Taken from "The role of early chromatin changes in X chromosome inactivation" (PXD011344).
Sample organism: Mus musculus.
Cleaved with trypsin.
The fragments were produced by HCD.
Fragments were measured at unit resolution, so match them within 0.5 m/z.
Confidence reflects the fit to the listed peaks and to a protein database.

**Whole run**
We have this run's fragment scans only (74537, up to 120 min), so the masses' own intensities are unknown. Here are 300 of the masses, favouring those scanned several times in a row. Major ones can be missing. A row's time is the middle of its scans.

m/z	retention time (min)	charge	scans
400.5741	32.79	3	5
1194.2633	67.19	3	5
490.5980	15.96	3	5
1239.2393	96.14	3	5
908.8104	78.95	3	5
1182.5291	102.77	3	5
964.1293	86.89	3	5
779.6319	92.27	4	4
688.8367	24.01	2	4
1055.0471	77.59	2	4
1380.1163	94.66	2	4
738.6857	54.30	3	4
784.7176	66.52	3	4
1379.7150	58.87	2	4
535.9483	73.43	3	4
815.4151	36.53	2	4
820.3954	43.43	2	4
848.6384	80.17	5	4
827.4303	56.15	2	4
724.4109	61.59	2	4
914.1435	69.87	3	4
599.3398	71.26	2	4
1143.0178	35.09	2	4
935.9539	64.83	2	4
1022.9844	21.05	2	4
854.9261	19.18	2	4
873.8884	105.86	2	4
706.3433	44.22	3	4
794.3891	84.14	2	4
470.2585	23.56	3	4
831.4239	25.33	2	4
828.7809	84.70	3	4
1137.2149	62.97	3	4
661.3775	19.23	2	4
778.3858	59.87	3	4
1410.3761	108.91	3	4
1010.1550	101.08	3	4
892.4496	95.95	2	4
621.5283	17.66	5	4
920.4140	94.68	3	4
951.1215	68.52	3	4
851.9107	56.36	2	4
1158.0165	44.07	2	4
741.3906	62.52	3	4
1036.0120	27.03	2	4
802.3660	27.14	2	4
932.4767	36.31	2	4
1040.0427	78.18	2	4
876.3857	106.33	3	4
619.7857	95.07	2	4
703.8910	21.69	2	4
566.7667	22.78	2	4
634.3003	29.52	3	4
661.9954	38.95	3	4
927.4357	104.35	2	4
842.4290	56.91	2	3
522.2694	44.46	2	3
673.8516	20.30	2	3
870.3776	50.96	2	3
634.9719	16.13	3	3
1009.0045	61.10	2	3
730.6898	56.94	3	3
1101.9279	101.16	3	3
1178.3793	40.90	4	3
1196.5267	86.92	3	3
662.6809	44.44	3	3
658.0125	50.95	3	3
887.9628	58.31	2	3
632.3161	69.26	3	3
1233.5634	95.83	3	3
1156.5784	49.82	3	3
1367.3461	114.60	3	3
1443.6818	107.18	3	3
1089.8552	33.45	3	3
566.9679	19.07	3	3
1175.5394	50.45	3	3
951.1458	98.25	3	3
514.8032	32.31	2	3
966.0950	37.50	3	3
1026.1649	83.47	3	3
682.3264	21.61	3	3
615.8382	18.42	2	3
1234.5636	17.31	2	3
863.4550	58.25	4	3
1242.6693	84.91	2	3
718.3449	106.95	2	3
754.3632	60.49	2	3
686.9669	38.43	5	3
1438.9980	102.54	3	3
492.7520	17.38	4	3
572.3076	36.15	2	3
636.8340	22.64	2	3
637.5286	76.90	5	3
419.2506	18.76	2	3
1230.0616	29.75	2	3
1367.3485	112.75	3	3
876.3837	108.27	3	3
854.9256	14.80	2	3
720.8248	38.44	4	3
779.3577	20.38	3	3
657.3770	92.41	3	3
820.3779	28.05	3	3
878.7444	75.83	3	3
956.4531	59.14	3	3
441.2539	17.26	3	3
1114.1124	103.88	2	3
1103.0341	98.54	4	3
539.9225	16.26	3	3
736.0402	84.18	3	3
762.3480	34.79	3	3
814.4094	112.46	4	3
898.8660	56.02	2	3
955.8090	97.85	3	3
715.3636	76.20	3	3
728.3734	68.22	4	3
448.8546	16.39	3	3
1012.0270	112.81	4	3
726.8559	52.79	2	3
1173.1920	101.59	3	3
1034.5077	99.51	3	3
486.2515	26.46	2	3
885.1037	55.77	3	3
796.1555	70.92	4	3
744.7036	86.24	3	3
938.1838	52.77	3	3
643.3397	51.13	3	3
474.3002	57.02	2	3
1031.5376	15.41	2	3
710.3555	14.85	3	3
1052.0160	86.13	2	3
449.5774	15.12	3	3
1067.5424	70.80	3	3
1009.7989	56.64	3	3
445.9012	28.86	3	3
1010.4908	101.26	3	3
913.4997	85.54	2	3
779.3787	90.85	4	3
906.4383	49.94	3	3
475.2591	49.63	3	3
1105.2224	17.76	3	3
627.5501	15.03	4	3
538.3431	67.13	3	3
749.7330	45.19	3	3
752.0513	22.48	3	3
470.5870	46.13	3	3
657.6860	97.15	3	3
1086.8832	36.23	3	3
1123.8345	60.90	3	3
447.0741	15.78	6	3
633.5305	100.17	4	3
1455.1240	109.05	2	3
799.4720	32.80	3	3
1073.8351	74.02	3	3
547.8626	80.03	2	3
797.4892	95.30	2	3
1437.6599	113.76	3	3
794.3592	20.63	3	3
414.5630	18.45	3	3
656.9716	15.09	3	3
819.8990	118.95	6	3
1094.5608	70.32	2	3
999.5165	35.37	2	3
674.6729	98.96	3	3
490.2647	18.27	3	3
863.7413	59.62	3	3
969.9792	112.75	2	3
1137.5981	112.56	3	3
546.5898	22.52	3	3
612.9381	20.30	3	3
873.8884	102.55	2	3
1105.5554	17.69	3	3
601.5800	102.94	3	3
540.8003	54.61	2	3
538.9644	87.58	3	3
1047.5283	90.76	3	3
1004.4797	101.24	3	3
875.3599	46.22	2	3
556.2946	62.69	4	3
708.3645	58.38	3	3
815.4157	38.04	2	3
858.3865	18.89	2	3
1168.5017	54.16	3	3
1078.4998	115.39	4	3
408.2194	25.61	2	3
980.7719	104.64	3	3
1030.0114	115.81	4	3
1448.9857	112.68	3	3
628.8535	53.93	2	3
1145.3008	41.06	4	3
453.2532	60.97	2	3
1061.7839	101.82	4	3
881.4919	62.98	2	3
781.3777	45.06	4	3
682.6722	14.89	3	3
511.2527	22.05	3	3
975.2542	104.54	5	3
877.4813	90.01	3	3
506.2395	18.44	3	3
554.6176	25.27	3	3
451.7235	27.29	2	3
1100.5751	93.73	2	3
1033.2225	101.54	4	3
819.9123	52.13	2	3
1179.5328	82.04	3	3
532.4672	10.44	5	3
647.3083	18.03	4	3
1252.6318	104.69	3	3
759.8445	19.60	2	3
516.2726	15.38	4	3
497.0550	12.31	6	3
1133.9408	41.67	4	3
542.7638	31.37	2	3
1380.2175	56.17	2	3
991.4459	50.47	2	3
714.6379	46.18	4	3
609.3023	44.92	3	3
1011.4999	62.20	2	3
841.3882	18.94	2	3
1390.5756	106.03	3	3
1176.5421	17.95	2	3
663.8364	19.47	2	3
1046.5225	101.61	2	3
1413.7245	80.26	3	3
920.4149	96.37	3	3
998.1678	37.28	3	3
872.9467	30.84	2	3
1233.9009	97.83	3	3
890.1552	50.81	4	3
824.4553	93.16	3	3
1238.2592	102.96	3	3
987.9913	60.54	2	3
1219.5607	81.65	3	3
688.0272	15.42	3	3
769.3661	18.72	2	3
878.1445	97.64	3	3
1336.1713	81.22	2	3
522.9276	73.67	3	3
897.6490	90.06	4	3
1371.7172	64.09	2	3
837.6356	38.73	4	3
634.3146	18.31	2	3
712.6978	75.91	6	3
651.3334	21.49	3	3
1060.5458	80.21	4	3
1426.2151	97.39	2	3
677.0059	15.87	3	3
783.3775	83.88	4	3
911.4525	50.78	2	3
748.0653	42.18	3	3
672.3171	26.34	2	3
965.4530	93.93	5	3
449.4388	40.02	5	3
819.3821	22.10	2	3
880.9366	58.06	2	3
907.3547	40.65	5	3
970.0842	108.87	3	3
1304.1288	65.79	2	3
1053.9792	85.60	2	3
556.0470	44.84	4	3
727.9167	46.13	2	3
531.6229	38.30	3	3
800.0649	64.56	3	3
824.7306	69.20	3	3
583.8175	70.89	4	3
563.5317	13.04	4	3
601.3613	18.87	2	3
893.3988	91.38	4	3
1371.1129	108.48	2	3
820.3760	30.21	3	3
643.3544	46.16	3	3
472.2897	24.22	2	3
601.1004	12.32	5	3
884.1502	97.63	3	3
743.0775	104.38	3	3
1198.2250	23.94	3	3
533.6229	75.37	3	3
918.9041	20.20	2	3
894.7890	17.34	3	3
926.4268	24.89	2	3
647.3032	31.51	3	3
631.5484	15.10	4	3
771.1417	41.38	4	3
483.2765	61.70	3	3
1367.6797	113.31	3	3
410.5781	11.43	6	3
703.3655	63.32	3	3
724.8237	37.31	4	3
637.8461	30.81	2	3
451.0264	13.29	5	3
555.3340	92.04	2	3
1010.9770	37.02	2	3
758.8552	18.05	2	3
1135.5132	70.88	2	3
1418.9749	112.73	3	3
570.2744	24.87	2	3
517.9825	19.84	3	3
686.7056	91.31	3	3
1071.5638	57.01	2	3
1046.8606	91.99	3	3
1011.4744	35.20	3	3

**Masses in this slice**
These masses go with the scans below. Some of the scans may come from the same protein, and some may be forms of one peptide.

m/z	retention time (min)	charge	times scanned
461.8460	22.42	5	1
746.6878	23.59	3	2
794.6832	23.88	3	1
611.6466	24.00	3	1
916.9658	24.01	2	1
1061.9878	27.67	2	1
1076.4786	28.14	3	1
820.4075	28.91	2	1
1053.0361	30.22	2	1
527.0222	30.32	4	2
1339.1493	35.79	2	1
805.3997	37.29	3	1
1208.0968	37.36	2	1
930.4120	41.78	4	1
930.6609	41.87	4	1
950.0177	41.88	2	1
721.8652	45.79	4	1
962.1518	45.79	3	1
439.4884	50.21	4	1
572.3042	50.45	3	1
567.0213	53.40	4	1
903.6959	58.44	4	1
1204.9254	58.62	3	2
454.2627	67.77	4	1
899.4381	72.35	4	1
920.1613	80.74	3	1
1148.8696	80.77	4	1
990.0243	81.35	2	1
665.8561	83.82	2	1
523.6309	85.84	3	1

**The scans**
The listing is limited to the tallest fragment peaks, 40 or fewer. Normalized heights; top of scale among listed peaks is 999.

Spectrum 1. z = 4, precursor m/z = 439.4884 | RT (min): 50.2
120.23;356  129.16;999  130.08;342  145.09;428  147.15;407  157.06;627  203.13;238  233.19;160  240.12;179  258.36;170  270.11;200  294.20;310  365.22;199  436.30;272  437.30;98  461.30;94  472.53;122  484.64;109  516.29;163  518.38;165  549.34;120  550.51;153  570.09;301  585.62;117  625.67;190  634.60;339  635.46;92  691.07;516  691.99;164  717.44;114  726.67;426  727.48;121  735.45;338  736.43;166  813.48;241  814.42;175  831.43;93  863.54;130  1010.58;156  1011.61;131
Candidate peptides: {"SDTALEKFKGEIAAFK": "99%"}
Source protein: Centrosomal protein of 55 kDa (Cep55, Q8BT07)
Peak identities:
147.15	y1 +K
294.20	y2 +F
365.22	y3 +A
436.30	y4 +A
549.34	y5 +I
735.45	y7 +GE
863.54	y8 +K
1010.58	y9 +F
570.09	y10++ +K
634.60	y11++ +E
691.07	y12++ +L
461.30	y12+++
726.67	y13++ +A
484.64	y13+++
518.38	y14+++ +T
203.13	b2 +SD
129.16	y1-H2O
120.23	imm. F
437.30	y4 isotope
736.43	y7 isotope

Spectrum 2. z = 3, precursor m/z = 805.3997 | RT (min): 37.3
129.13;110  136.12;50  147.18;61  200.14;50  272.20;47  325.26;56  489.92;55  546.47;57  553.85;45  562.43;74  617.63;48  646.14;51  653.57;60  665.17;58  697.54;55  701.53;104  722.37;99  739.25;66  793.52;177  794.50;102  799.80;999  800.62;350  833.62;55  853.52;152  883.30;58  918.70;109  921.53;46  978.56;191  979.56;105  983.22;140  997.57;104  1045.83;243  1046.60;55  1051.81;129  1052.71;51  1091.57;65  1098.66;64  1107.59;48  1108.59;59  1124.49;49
Candidate peptides: {"QALHEAVEMDQAIGKAGAMTSQK": "99%"}
Source protein: Alkaline phosphatase, tissue-nonspecific isozyme (Alpl, P09242)
Peak identities:
147.18	y1 +K
722.37	y7
793.52	y8 +A
921.53	y9 +K
978.56	y10 +G
489.92	y10++
1091.57	y11 +I
546.47	y11++
646.14	y13++ +QA
833.62	y16++ +EMD
918.70	y18++ +AV
983.22	y19++ +E
1051.81	y20++ +H
701.53	y20+++
200.14	b2 +QA
1124.49	b10
129.13	y1-H2O
1107.59	b10-NH3
799.80	precursor-H2O+++
794.50	y8 isotope
979.56	y10 isotope

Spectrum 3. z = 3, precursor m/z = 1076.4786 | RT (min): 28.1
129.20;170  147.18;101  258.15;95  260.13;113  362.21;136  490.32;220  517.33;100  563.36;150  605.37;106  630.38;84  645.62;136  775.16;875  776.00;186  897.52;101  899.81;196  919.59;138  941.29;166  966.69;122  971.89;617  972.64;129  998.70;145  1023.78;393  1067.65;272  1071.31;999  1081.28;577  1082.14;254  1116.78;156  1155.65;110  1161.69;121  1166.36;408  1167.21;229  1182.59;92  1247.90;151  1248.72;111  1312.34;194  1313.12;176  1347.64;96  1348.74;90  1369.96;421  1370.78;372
Candidate peptides: {"SLDSEGTRAGEEDRGQLEDDAVYEDQSQK": "90%"}
Source protein: LIM domain only 7 (Lmo7, E9PYF4)
Peak identities:
147.18	y1 +K
362.21	y3 +SQ
490.32	y4 +Q
605.37	y5 +D
897.52	y7 +YE
1067.65	y9 +AV
1182.59	y10 +D
941.29	y16++
998.70	y17++ +D
899.81	y24+++
971.89	y26+++ +SE
1347.64	b13
1023.78	b19++
1081.28	b20++ +D
1116.78	b21++ +A
1166.36	b22++ +V
1247.90	b23++ +Y
1312.34	b24++ +E
1369.96	b25++ +D
129.20	y1-H2O
258.15	y2-NH3

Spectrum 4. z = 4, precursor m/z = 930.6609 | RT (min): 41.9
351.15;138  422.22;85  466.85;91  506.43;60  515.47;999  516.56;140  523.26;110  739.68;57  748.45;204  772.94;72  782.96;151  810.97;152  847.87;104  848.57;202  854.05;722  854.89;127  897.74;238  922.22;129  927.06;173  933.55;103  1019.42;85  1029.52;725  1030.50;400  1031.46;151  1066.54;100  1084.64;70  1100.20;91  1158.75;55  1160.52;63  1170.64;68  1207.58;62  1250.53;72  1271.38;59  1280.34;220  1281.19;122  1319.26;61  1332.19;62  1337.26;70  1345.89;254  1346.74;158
Candidate peptides: {"VNHATPSAAYAHSADRDWYSDN(+0.98)EMPPEALSQGCK": "15%", "VNHATPSAAYAHSADRDWYSDNEMPPEALSQGCK with an M+1 precursor": "10%"}
Source protein: Alkaline phosphatase, tissue-nonspecific isozyme (Alpl, P09242), if the peptide is right
Peak identities (top candidate):
466.85	y9++
1029.52	y10 +P
515.47	y10++
1160.52	y11 +M
1250.53	y22++
1319.26	y23++ +H
1100.20	y30+++
351.15	b3 +VNH
422.22	b4 +A
523.26	b5 +T
1158.75	b21++
772.94	b21+++
1280.34	b23++ +N(+0.98)E
854.05	b23+++
1337.26	b24-H2O++
1066.54	b11-NH3 or y29+++
1345.89	b24++ or y24-H2O++
1030.50	y10 isotope

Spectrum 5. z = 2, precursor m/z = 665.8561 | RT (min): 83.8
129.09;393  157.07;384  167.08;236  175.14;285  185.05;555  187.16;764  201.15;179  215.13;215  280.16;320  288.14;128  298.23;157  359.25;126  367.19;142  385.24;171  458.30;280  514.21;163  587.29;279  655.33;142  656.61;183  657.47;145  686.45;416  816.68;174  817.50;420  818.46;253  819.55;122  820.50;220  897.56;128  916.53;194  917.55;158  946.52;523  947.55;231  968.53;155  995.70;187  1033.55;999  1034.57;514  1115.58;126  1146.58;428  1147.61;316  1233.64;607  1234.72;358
Candidate peptides: {"PSLSEMVEVALR": "99%"}
Source protein: Alkaline phosphatase, tissue-nonspecific isozyme (Alpl, P09242)
Peak identities:
175.14	y1 +R
288.14	y2 +L
359.25	y3 +A
458.30	y4 +V
587.29	y5 +E
686.45	y6 +V
817.50	y7 +M
946.52	y8 +E
1033.55	y9 +S
1146.58	y10 +L
1233.64	y11 +S
185.05	b2 +PS
298.23	b3 +L
385.24	b4 +S
514.21	b5 +E
167.08	b2-H2O
280.16	b3-H2O
367.19	b4-H2O
157.07	a2
656.61	precursor-H2O++
818.46	y7 isotope
947.55	y8 isotope
1034.57	y9 isotope
1147.61	y10 isotope
1234.72	y11 isotope

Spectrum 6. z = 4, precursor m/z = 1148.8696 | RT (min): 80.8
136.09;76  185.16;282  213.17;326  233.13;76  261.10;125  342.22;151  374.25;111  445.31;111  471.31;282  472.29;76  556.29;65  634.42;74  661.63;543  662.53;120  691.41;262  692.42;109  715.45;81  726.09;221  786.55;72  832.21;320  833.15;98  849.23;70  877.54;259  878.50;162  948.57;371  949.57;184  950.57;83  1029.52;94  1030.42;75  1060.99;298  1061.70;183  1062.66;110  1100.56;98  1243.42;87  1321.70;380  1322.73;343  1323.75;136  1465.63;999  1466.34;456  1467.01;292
Candidate peptides: not identified

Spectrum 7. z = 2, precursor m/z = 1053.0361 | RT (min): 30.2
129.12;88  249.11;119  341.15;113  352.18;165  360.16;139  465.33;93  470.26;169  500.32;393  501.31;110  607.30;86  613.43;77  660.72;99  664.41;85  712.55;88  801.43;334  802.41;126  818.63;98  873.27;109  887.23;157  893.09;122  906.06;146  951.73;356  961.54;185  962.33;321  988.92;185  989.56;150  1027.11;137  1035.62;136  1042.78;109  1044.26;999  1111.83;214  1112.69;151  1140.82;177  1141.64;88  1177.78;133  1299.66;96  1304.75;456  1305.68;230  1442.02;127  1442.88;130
Candidate peptides: {"GFFLLVEGGRIDHGHHEGK": "99%"}
Source protein: Alkaline phosphatase, tissue-nonspecific isozyme (Alpl, P09242)
Peak identities:
470.26	y4
607.30	y5 +H
664.41	y6 +G
801.43	y7 +H
1299.66	y12
352.18	b3 +GFF
465.33	b4 +L
1304.75	b12
818.63	b15++ +HGH
887.23	b16++ +H
129.12	y1-H2O
1044.26	precursor-H2O++
802.41	y7 isotope
1305.68	b12 isotope

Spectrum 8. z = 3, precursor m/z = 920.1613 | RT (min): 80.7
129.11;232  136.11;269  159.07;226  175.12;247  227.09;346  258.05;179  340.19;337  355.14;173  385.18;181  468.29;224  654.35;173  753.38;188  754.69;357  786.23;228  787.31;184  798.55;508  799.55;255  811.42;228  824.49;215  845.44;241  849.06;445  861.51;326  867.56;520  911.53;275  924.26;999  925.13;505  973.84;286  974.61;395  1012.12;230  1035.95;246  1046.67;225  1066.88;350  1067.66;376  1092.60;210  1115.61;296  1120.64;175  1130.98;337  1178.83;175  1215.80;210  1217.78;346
Candidate peptides: unidentified

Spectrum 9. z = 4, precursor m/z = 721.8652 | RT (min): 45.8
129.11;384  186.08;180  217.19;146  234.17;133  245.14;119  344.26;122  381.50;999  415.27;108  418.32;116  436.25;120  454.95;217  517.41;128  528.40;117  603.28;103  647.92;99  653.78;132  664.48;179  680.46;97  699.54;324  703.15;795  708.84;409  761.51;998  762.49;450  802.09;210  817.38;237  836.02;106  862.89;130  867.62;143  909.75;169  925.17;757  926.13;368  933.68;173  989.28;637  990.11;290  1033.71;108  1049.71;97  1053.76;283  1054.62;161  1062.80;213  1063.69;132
Candidate peptides: {"GQLHHNTGEETRLEMDKFPFVALSK": "99%"}
Source protein: Alkaline phosphatase, tissue-nonspecific isozyme (Alpl, P09242)
Peak identities:
234.17	y2 +SK
418.32	y4 +AL
517.41	y5 +V
664.48	y6 +F
761.51	y7 +P
381.50	y7++
454.95	y8++ +F
862.89	y22+++
186.08	b2 +GQ
436.25	b4 +LH
344.26	b6++ +HN
802.09	b14++
867.62	b15++ +M
925.17	b16++ +D
989.28	b17++ +K
1062.80	b18++ +F
708.84	b18+++
129.11	y1-H2O
217.19	y2-NH3
1053.76	b18-H2O++
762.49	y7 isotope

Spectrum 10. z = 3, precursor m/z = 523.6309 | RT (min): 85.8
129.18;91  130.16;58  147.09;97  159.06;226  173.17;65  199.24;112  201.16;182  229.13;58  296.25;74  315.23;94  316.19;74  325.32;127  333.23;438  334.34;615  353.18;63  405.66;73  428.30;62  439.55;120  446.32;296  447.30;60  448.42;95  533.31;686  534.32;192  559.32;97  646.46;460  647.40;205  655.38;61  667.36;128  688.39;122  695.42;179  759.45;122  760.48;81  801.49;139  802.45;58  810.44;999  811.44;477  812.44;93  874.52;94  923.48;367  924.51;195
Candidate peptides: {"GTRLD(-18.01)GLDLISIWK": "70%", "GT(-18.01)RLDGLDLISIWK": "10%"}
Source protein: Alkaline phosphatase, tissue-nonspecific isozyme (Alpl, P09242), if the peptide is right
Peak identities (top candidate):
147.09	y1 +K
333.23	y2 +W
446.32	y3 +I
533.31	y4 +S
646.46	y5 +I
759.45	y6 +L
874.52	y7 +D
315.23	b3 +GTR
695.42	b7
810.44	b8 +D
405.66	b8++
923.48	b9 +L
129.18	y1-H2O
447.30	y3 isotope
534.32	y4 isotope
647.40	y5 isotope
811.44	b8 isotope
924.51	b9 isotope

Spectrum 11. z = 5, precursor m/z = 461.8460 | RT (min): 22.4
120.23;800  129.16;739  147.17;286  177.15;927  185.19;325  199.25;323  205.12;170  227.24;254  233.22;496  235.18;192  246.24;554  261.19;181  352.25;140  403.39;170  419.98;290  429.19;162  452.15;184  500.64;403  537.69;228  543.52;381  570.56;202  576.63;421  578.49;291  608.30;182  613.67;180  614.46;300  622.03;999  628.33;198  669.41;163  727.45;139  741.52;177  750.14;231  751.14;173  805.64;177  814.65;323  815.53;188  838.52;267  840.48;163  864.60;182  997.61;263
Candidate peptides: {"GFFLLVEGGRIDHGHHEGKAK with an M+1 precursor": "99%"}
Source protein: Alkaline phosphatase, tissue-nonspecific isozyme (Alpl, P09242)
Peak identities:
147.17	y1 +K
403.39	y4 +GKA
669.41	y6 +HE
814.65	y15++
543.52	y15+++
576.63	y16+++ +V
205.12	b2 +GF
352.25	b3 +F
233.22	b4++ +L
578.49	b5 +L
129.16	y1-H2O
805.64	y15-H2O++
177.15	a2
750.14	b14++ or y14++
120.23	imm. F

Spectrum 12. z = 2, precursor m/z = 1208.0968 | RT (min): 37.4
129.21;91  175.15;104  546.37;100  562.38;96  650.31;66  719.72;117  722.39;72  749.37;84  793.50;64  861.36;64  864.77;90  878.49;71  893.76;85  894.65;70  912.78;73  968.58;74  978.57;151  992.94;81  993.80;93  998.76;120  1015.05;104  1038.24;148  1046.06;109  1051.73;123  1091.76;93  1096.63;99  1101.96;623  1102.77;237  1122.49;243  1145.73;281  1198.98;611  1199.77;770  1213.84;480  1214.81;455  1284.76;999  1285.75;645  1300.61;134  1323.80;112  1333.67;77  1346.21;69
Candidate peptides: {"QALHEAVEMDQAIGKAGAMTSQK with an M+1 precursor": "90%"}
Source protein: Alkaline phosphatase, tissue-nonspecific isozyme (Alpl, P09242)
Peak identities:
722.39	y7
793.50	y8 +A
978.57	y10 +GK
1091.76	y11 +I
546.37	y11++
1051.73	y20++
650.31	b6
749.37	b7 +V
878.49	b8 +E
1323.80	b12
129.21	y1-H2O
1145.73	y12-NH3
562.38	b5-NH3
861.36	b8-NH3
1096.63	a10
1198.98	precursor-H2O++

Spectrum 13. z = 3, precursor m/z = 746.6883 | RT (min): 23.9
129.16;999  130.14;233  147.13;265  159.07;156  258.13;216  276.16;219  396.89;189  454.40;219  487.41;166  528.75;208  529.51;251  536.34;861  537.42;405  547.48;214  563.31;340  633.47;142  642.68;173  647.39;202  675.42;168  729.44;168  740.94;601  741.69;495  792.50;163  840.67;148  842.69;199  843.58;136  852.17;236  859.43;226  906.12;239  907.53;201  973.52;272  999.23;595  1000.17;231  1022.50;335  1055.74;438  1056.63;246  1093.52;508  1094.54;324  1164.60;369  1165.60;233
Candidate peptides: {"KLGEMWNNTAADDKQPYEK": "99%"}
Source protein: High mobility group protein B1 (Hmgb1, P63158)
Peak identities:
147.13	y1 +K
276.16	y2 +E
536.34	y4 +PY
792.50	y6 +KQ
396.89	y6++
907.53	y7 +D
454.40	y7++
1022.50	y8 +D
1093.52	y9 +A
547.48	y9++
1164.60	y10 +A
633.47	y11++ +T
840.67	y14++ +WNN
906.12	y15++ +M
999.23	y17++ +GE
1055.74	y18++ +L
859.43	b7
973.52	b8 +N
487.41	b8++
852.17	b15++
129.16	y1-H2O
258.13	y2-H2O
528.75	b9-H2O++
647.39	y16+++ or y5-NH3
740.94	precursor-H2O+++
159.07	imm. W
537.42	y4 isotope
1094.54	y9 isotope
1165.60	y10 isotope

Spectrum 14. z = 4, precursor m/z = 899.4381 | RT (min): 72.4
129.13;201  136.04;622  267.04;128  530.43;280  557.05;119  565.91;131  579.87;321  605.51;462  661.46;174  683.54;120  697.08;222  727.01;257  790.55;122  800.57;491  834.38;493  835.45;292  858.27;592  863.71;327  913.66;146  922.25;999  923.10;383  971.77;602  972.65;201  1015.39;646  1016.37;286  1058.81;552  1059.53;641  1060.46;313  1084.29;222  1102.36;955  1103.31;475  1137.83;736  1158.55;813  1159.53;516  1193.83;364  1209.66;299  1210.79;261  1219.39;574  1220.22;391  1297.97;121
Candidate peptides: {"(-17.03)-QSPWHSQPAGVYASSSVQDFSRPPPQLLSTSNR": "99%"}
Source protein: LIM domain only 7 (Lmo7, E9PYF4)
Peak identities:
790.55	y7
557.05	y10++ +PPQ
1209.66	y11 +P
605.51	y11++
683.54	y12++ +R
727.01	y13++ +S
800.57	y14++ +F
922.25	y16++ +QD
971.77	y17++ +V
1058.81	y19++ +SS
1102.36	y20++ +S
1137.83	y21++ +A
1219.39	y22++ +Y
834.38	b7
1059.53	b10 +PAG
530.43	b10++
1158.55	b11 +V
579.87	b11++
661.46	b12++ +Y
697.08	b13++ +A
1193.83	b22++
1015.39	y18++ or y9
136.04	imm. Y
835.45	b7 isotope
1060.46	b10 isotope
1159.53	b11 isotope
1210.79	y11 isotope

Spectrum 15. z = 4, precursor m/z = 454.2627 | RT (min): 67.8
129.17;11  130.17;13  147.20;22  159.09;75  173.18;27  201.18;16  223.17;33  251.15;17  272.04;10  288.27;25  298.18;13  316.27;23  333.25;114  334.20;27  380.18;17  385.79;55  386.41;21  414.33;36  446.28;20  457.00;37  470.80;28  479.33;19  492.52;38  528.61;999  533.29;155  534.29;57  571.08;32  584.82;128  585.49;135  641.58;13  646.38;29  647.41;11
Candidate peptides: {"ARGTRLDGLDLISIWK": "99%"}
Source protein: Alkaline phosphatase, tissue-nonspecific isozyme (Alpl, P09242)
Peak identities:
147.20	y1 +K
333.25	y2 +W
446.28	y3 +I
533.29	y4 +S
646.38	y5 +I
385.79	b7++
414.33	b8++ +G
470.80	b9++ +L
528.61	b10++ +D
584.82	b11++ +L
159.09	imm. W
534.29	y4 isotope
647.41	y5 isotope

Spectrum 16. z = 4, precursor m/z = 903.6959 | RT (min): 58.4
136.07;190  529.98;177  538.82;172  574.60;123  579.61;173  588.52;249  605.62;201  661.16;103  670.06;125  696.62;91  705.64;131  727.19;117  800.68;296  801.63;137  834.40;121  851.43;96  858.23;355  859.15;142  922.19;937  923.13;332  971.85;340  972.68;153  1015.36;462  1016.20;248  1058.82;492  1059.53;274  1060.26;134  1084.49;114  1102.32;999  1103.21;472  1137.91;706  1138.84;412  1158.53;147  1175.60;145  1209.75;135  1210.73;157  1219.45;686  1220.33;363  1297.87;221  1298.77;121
Relative to scan 14, the neutral mass is about 17.03 Da heavier. The peaks in common include that scan's y13++, y14++, y16++, y17++, y19++, y20++, y21++ and y22++. Shifted by that mass, divided by the ion's charge: scan 14's b7 to 851.43, b10++ to 538.82, b11 to 1175.60, b11++ to 588.52, b12++ to 670.06.
Candidate peptides: {"QSPWHSQPAGVYASSSVQDFSRPPPQLLSTSNR": "90%"}
Source protein: LIM domain only 7 (Lmo7, E9PYF4)
Peak identities:
1209.75	y11
605.62	y11++
727.19	y13++ +SR
800.68	y14++ +F
858.23	y15++ +D
922.19	y16++ +Q
971.85	y17++ +V
1058.82	y19++ +SS
1102.32	y20++ +S
1137.91	y21++ +A
1219.45	y22++ +Y
851.43	b7
538.82	b10++ +PAG
1175.60	b11 +V
588.52	b11++
670.06	b12++ +Y
705.64	b13++ +A
1059.53	b10-NH3
1158.53	b11-NH3
834.40	b7-NH3 or b23+++
1015.36	y9 or y18++
136.07	imm. Y

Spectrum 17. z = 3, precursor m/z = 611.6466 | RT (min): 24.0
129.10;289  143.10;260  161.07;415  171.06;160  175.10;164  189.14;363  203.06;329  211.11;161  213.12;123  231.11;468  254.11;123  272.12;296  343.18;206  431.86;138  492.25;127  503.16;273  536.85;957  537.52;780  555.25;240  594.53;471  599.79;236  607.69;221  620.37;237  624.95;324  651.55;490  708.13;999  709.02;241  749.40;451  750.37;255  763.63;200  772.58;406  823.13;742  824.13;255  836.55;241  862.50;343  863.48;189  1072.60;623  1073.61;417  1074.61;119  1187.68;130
Candidate peptides: {"STTELNDPLIEKNGSSK": "99%"}
Source protein: LIM domain only 7 (Lmo7, E9PYF4)
Peak identities:
492.25	y5
620.37	y6 +K
749.40	y7 +E
862.50	y8 +I
431.86	y8++
1072.60	y10 +PL
536.85	y10++
1187.68	y11 +D
594.53	y11++
651.55	y12++ +N
708.13	y13++ +L
772.58	y14++ +E
823.13	y15++ +T
189.14	b2 +ST
607.69	b11++
129.10	y1-H2O
763.63	y14-H2O++
171.06	b2-H2O
272.12	b3-H2O
161.07	a2
750.37	y7 isotope
863.48	y8 isotope
1073.61	y10 isotope

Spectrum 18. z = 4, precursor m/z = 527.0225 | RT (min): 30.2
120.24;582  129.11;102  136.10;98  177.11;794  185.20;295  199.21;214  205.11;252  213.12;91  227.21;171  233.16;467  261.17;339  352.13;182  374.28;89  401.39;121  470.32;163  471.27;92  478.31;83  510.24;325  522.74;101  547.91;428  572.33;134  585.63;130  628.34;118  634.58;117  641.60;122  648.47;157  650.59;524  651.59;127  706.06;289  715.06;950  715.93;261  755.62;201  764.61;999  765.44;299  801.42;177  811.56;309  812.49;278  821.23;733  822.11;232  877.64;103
The same neutral mass as scan 7, in a different charge state and at about the same time. Recurring here: that scan's b3, y4 and y7.
Candidate peptides: {"GFFLLVEGGRIDHGHHEGK": "99%"}
Source protein: Alkaline phosphatase, tissue-nonspecific isozyme (Alpl, P09242)
Peak identities:
470.32	y4
801.42	y7 +HGH
401.39	y7++
650.59	y12++
715.06	y13++ +E
764.61	y14++ +V
510.24	y14+++
821.23	y15++ +L
547.91	y15+++
877.64	y16++ +L
205.11	b2 +GF
352.13	b3 +F
233.16	b4++ +L
129.11	y1-H2O
706.06	y13-H2O++
755.62	y14-H2O++
177.11	a2
522.74	precursor-H2O++++
120.24	imm. F

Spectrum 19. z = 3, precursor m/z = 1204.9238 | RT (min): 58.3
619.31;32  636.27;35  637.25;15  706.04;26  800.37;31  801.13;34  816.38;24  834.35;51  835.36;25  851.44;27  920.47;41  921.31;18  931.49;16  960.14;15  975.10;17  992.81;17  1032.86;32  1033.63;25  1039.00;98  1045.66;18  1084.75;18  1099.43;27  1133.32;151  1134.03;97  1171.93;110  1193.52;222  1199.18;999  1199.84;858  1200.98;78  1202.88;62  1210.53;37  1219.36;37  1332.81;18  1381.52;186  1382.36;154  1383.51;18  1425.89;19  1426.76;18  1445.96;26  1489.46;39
Candidate peptides: {"QSPWHSQPAGVYASSSVQDFSRPPPQLLSTSN(+0.98)R": "15%", "QSPWHSQPAGVYASSSVQDFSRPPPQ(+0.98)LLSTSNR": "10%"}
Source protein: LIM domain only 7 (Lmo7, E9PYF4), if the peptide is right
Peak identities (top candidate):
801.13	y14++
1445.96	y27++
1489.46	y28++ +S
1039.00	y29+++ +H
1133.32	y31+++ +PW
636.27	b5
851.44	b7 +SQ
619.31	b5-NH3
920.47	a8
1381.52	y26++ or a13
1199.18	precursor-H2O+++
637.25	b5 isotope

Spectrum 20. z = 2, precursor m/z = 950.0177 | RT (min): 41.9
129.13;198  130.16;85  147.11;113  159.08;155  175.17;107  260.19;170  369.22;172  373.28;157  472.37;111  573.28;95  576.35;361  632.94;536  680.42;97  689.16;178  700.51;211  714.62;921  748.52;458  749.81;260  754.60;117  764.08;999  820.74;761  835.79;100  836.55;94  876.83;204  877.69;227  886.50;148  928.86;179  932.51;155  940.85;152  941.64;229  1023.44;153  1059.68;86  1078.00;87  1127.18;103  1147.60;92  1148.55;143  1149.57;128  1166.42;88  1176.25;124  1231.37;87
Candidate peptides: {"LDRQNMQHQLYVILK": "99%"}
Source protein: Centrosomal protein of 55 kDa (Cep55, Q8BT07)
Peak identities:
147.11	y1 +K
260.19	y2 +L
373.28	y3 +I
472.37	y4 +V
748.52	y6 +LY
886.50	b7
1023.44	b8 +H
576.35	b9++ +Q
632.94	b10++ +L
714.62	b11++ +Y
764.08	b12++ +V
820.74	b13++ +I
129.13	y1-H2O
940.85	precursor-H2O++

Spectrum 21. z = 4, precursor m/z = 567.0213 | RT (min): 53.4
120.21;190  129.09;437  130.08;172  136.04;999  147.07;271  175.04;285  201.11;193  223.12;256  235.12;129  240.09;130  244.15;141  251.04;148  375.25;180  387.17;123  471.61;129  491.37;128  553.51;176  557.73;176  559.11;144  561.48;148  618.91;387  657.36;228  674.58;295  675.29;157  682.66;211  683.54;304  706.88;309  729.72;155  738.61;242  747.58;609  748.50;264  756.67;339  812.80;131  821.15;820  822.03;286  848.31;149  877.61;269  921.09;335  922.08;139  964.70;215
Candidate peptides: {"YSSSSLFEQLEEKTKECEK": "99%"}
Source protein: Centrosomal protein of 55 kDa (Cep55, Q8BT07)
Peak identities:
147.07	y1 +K
375.25	y9+++
618.91	y10++ +L
682.66	y11++ +Q
747.58	y12++ +E
821.15	y13++ +F
877.61	y14++ +L
921.09	y15++ +S
964.70	y16++ +S
251.04	b2 +YS
129.09	y1-H2O
223.12	a2
120.21	imm. F
136.04	imm. Y

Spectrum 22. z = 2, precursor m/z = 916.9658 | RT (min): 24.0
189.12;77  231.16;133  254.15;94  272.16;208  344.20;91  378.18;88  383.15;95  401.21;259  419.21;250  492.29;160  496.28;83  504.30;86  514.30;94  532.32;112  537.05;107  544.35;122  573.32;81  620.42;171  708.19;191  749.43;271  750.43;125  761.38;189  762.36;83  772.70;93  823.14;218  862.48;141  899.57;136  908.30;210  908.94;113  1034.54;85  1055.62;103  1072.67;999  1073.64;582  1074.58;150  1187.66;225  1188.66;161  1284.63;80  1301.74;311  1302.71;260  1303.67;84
Same neutral mass as scan 17, in a different charge state and at about the same time. The peaks in common include scan 17's y7, y8, y10, y10++, y11, y13++, y14++ and y15++.
Candidate peptides: {"STTELNDPLIEKNGSSK": "99%"}
Source protein: LIM domain only 7 (Lmo7, E9PYF4)
Peak identities:
378.18	y4
492.29	y5 +N
620.42	y6 +K
749.43	y7 +E
862.48	y8 +I
1072.67	y10 +PL
537.05	y10++
1187.66	y11 +D
1301.74	y12 +N
708.19	y13++ +L
772.70	y14++ +E
823.14	y15++ +T
189.12	b2 +ST
419.21	b4 +TE
532.32	b5 +L
761.38	b7 +ND
1055.62	y10-NH3
1284.63	y12-NH3
272.16	b3-H2O
401.21	b4-H2O
514.30	b5-H2O
504.30	a5
908.30	precursor-H2O++
750.43	y7 isotope
762.36	b7 isotope
1073.64	y10 isotope
1188.66	y11 isotope
1302.71	y12 isotope

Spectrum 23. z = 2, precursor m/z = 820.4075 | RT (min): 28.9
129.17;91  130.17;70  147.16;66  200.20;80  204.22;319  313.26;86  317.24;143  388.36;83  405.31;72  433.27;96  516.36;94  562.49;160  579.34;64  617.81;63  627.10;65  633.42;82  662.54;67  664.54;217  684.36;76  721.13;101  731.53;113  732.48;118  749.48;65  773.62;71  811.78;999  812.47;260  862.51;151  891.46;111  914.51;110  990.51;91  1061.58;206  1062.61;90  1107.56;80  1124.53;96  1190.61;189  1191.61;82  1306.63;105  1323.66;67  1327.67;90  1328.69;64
Against scan 2, this peptide measures about 774.38 Da lighter. The peaks in common include scan 2's b2, b10 and y1. Moved by the same mass, divided by the ion's charge: scan 2's y10 to 204.22 (y2 here), y11 to 317.24 (y3 here), y20++ to 664.54 (y12++ here).
Candidate peptides: {"QALHEAVEMDQAIGK": "99%"}
Source protein: Alkaline phosphatase, tissue-nonspecific isozyme (Alpl, P09242)
Peak identities:
147.16	y1 +K
204.22	y2 +G
317.24	y3 +I
388.36	y4 +A
516.36	y5 +Q
891.46	y8 +EMD
990.51	y9 +V
1061.58	y10 +A
1190.61	y11 +E
1327.67	y12 +H
664.54	y12++
721.13	y13++ +L
200.20	b2 +QA
313.26	b3 +L
579.34	b5 +HE
749.48	b7 +AV
1124.53	b10 +EMD
627.10	b11++ +Q
1323.66	b12 +A
662.54	b12++
129.17	y1-H2O
433.27	b4-NH3
633.42	b6-NH3
731.53	b7-H2O
732.48	b7-NH3
1107.56	b10-NH3
617.81	b11-H2O++
1306.63	b12-NH3
811.78	precursor-H2O++
1062.61	y10 isotope
1191.61	y11 isotope
1328.69	y12 isotope

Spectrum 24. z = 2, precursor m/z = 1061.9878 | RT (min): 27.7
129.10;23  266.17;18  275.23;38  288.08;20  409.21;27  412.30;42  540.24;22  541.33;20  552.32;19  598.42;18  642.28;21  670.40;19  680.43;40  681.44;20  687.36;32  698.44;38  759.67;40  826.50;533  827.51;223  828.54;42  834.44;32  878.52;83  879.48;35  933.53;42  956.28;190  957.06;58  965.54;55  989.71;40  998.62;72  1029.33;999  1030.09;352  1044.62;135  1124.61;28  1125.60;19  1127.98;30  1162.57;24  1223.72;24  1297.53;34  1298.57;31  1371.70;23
Candidate peptides: {"MSSYAFFVQTC(+31.99)REEHKK": "85%"}
Source protein: High mobility group protein B1 (Hmgb1, P63158) (or a close relative)
Peak identities:
275.23	y2 +KK
412.30	y3 +H
541.33	y4 +E
670.40	y5 +E
826.50	y6 +R
540.24	b5
687.36	b6 +F
834.44	b7 +F
933.53	b8 +V
1162.57	b10 +QT
1297.53	b11 +C(+31.99)
129.10	y1-H2O
288.08	b3-H2O
1044.62	y8-H2O or b9-NH3
827.51	y6 isotope
1298.57	b11 isotope

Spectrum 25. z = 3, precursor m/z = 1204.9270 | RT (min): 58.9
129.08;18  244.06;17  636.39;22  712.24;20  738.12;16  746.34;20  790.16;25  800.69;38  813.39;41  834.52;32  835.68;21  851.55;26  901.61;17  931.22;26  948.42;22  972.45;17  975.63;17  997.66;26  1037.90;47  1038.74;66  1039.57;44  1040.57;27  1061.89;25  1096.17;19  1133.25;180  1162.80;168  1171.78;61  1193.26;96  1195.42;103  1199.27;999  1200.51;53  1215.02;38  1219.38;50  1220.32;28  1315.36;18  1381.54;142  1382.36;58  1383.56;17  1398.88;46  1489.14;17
Candidate peptides: {"QSPWHSQPAGVYASSSVQDFSRPPPQLLSTSNR with an M+1 precursor": "55%"}
Source protein: LIM domain only 7 (Lmo7, E9PYF4), if the peptide is right
Peak identities:
800.69	y14++
1219.38	y22++
813.39	y22+++
1381.54	y26++
1038.74	y29+++ +HSQ
1133.25	y31+++ +PW
636.39	b5
851.55	b7 +SQ
948.42	b8 +P
997.66	y9-H2O
1193.26	b22-H2O++

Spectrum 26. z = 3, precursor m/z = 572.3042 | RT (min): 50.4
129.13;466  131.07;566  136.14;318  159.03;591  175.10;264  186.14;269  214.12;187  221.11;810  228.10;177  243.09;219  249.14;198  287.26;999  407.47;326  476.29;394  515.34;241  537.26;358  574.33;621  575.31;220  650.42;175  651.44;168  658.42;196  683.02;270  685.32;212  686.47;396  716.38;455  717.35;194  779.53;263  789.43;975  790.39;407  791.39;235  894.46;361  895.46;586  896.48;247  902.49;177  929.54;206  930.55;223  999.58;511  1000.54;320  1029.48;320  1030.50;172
Candidate peptides: {"SASVNKEPICLPGIMR": "99%"}
Source protein: LIM domain only 7 (Lmo7, E9PYF4)
Peak identities:
175.10	y1 +R
476.29	y4 +GIM
287.26	y5++ +P
686.47	y6 +L
789.43	y7 +C
902.49	y8 +I
999.58	y9 +P
159.03	b2 +SA
716.38	b7
407.47	b8++ +P
1029.48	b10 +IC
515.34	b10++
228.10	b3-H2O
131.07	a2
717.35	b7 isotope
790.39	y7 isotope
1000.54	y9 isotope
1030.50	b10 isotope

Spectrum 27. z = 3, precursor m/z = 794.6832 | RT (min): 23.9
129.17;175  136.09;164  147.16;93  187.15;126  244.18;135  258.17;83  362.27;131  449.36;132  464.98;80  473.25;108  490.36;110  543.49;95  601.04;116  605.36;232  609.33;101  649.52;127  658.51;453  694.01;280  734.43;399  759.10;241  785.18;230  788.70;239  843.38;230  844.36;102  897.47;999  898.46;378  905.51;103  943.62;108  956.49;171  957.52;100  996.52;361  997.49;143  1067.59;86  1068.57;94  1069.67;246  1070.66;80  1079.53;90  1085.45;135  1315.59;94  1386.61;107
Relative to scan 3, this peptide measures about 845.39 Da lighter. The peaks in common include scan 3's y1, y3, y4, y5, y7 and y9. Moved by the same mass, divided by the ion's charge: scan 3's b19++ to 601.04 (b11++ here), b20++ to 658.51 (b12++ here), b21++ to 694.01 (b13++ here).
Candidate peptides: {"AGEEDRGQLEDDAVYEDQSQK": "99%"}
Source protein: LIM domain only 7 (Lmo7, E9PYF4)
Peak identities:
147.16	y1 +K
362.27	y3 +SQ
490.36	y4 +Q
605.36	y5 +D
734.43	y6 +E
897.47	y7 +Y
449.36	y7++
996.52	y8 +V
1067.59	y9 +A
129.17	b2 +AG
258.17	b3 +E
843.38	b8
956.49	b9 +L
1085.45	b10 +E
543.49	b10++
601.04	b11++ +D
1315.59	b12 +D
658.51	b12++
1386.61	b13 +A
694.01	b13++
473.25	y4-NH3
1068.57	b10-NH3
649.52	y11++ or b12-H2O++
788.70	precursor-H2O+++
136.09	imm. Y
844.36	b8 isotope
898.46	y7 isotope
957.52	b9 isotope
997.49	y8 isotope

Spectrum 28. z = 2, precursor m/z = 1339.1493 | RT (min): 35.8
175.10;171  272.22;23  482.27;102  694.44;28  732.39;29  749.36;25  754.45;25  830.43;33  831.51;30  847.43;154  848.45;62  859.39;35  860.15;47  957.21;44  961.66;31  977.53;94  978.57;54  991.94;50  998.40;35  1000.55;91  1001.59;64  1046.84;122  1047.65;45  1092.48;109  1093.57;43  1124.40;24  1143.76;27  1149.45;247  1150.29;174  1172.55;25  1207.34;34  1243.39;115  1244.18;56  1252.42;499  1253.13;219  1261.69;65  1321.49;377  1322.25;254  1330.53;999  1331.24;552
Candidate peptides: {"RPIDSYDLPKREDDTSGMLPTDR": "90%"}
Source protein: LIM domain only 7 (Lmo7, E9PYF4)
Peak identities:
175.10	y1 +R
977.53	y9
1092.48	y10 +D
482.27	b4
847.43	b7 +SYD
272.22	y2-H2O
830.43	b7-NH3
1252.42	b22++ or y22-H2O++
1330.53	precursor-H2O++
848.45	b7 isotope
978.57	y9 isotope
1093.57	y10 isotope

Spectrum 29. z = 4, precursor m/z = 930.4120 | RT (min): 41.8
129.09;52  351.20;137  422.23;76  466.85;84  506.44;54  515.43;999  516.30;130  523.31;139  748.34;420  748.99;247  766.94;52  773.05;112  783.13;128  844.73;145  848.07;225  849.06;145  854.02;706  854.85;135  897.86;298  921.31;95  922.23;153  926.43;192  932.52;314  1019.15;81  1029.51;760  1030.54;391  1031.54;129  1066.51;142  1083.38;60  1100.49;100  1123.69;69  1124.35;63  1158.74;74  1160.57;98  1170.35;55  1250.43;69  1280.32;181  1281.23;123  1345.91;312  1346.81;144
Candidate peptides: {"VNHATPSAAYAHSADRDWYSDNEMPPEALSQGCK": "90%"}
Source protein: Alkaline phosphatase, tissue-nonspecific isozyme (Alpl, P09242)
Peak identities:
932.52	y9
466.85	y9++
1029.51	y10 +P
515.43	y10++
1160.57	y11 +M
1250.43	y22++
1123.69	y31+++
351.20	b3 +VNH
422.23	b4 +A
523.31	b5 +T
1083.38	b11
1158.74	b21++
773.05	b21+++
1280.32	b23++ +NE
854.02	b23+++
1345.91	b24++ +M
129.09	y1-H2O
1030.54	y10 isotope

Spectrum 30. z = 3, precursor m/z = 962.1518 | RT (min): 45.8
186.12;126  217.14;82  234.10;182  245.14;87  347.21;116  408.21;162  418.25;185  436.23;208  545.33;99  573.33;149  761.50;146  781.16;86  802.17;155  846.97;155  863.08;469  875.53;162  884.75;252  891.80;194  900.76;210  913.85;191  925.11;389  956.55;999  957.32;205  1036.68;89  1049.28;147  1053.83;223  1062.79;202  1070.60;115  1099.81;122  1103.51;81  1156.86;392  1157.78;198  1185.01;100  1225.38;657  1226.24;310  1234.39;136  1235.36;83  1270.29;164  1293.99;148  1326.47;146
Same neutral mass as scan 9, at another charge and at about the same time. Shared peaks include scan 9's b4, b14++, b16++, b18++, y2, y4, y7 and y22+++.
Candidate peptides: {"GQLHHNTGEETRLEMDKFPFVALSK": "99%"}
Source protein: Alkaline phosphatase, tissue-nonspecific isozyme (Alpl, P09242)
Peak identities:
234.10	y2 +SK
347.21	y3 +L
418.25	y4 +A
761.50	y7 +PFV
1036.68	y9 +KF
891.80	y15++
1049.28	y18++ +GEE
1099.81	y19++ +T
1156.86	y20++ +N
1225.38	y21++ +H
1293.99	y22++ +H
863.08	y22+++
900.76	y23+++ +L
186.12	b2 +GQ
436.23	b4 +LH
573.33	b5 +H
1103.51	b10
802.17	b14++
925.11	b16++ +MD
1062.79	b18++ +KF
1185.01	b20++ +PF
1234.39	b21++ +V
846.97	b22+++ +A
1326.47	b23++ +L
884.75	b23+++
217.14	y2-NH3
408.21	a4
545.33	a5

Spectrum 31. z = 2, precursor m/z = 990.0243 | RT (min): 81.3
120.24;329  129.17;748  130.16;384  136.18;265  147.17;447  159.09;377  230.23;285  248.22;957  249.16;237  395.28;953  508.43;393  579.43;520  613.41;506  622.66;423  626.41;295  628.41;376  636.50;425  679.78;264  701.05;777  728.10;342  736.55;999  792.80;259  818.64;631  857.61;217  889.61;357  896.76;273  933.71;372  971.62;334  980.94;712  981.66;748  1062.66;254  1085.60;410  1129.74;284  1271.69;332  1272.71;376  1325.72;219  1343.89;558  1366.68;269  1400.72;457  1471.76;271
Candidate peptides: {"ITELRPFNNWEALFTK": "99%"}
Source protein: SWI/SNF-related matrix-associated actin-dependent regulator of chromatin subfamily A containing DEAD/H box 1 (Smarcad1, Q04692)
Peak identities:
147.17	y1 +K
248.22	y2 +T
395.28	y3 +F
508.43	y4 +L
579.43	y5 +A
1366.68	y11
818.64	y13++ +LR
933.71	y15++ +TE
613.41	b5
857.61	b7 +PF
971.62	b8 +N
1085.60	b9 +N
1271.69	b10 +W
636.50	b10++
1400.72	b11 +E
701.05	b11++
1471.76	b12 +A
736.55	b12++
129.17	y1-H2O
230.23	y2-H2O
626.41	y10-H2O++
980.94	precursor-H2O++
120.24	imm. F
159.09	imm. W

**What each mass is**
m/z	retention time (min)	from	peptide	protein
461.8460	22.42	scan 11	GFFLLVEGGRIDHGHHEGKAK with an M+1 precursor	Alpl
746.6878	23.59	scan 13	KLGEMWNNTAADDKQPYEK	Hmgb1
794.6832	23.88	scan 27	AGEEDRGQLEDDAVYEDQSQK	Lmo7
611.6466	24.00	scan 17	STTELNDPLIEKNGSSK	Lmo7
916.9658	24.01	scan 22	STTELNDPLIEKNGSSK	Lmo7
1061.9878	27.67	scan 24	MSSYAFFVQTC(+31.99)REEHKK	Hmgb1 (or a close relative)
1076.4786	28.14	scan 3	SLDSEGTRAGEEDRGQLEDDAVYEDQSQK	Lmo7
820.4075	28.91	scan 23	QALHEAVEMDQAIGK	Alpl
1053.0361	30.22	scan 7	GFFLLVEGGRIDHGHHEGK	Alpl
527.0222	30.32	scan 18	GFFLLVEGGRIDHGHHEGK	Alpl
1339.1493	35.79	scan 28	RPIDSYDLPKREDDTSGMLPTDR	Lmo7
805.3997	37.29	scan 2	QALHEAVEMDQAIGKAGAMTSQK	Alpl
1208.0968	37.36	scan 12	QALHEAVEMDQAIGKAGAMTSQK with an M+1 precursor	Alpl
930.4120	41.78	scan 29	VNHATPSAAYAHSADRDWYSDNEMPPEALSQGCK	Alpl
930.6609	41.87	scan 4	VNHATPSAAYAHSADRDWYSDN(+0.98)EMPPEALSQGCK (only a guess)	Alpl, if the peptide is right
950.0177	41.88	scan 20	LDRQNMQHQLYVILK	Cep55
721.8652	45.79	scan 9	GQLHHNTGEETRLEMDKFPFVALSK	Alpl
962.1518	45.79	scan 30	GQLHHNTGEETRLEMDKFPFVALSK	Alpl
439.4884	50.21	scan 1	SDTALEKFKGEIAAFK	Cep55
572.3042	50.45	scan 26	SASVNKEPICLPGIMR	Lmo7
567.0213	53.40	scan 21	YSSSSLFEQLEEKTKECEK	Cep55
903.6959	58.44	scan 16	QSPWHSQPAGVYASSSVQDFSRPPPQLLSTSNR	Lmo7
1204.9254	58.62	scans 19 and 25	QSPWHSQPAGVYASSSVQDFSRPPPQLLSTSNR with an M+1 precursor (uncertain)	Lmo7, if the peptide is right
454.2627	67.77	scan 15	ARGTRLDGLDLISIWK	Alpl
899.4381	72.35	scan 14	(-17.03)-QSPWHSQPAGVYASSSVQDFSRPPPQLLSTSNR	Lmo7
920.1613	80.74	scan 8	no label	-
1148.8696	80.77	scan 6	no label	-
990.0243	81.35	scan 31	ITELRPFNNWEALFTK	Smarcad1
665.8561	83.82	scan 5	PSLSEMVEVALR	Alpl
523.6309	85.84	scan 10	GTRLD(-18.01)GLDLISIWK (uncertain)	Alpl, if the peptide is right

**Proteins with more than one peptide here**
- Scans 1, 20 and 21: 3 peptides of Centrosomal protein of 55 kDa (Cep55, Q8BT07). These scans cover residues 23-38, 95-113 and 367-381 of its 462 residues.
- Scans 2, 5, 7, 9, 11, 12, 15, 18, 23, 29 and 30: 8 peptides of Alkaline phosphatase, tissue-nonspecific isozyme (Alpl, P09242). These scans cover residues 75-99, 169-202, 242-257, 307-318 and 326-369 of its 524 residues. Scans 4 and 10 may belong here too.
- Scans 3, 14, 16, 17, 22, 26, 27 and 28: 6 peptides of LIM domain only 7 (Lmo7, E9PYF4). These scans cover residues 1303-1331, 1419-1441, 1446-1462, 1514-1529 and 1547-1579 of its 1699 residues. Scans 19 and 25 may belong here too.
- Scans 13 and 24: 2 peptides of High mobility group protein B1 (Hmgb1, P63158). These scans cover residues 13-29 and 128-146 of its 215 residues. 1 of the peptides could also come from a close relative.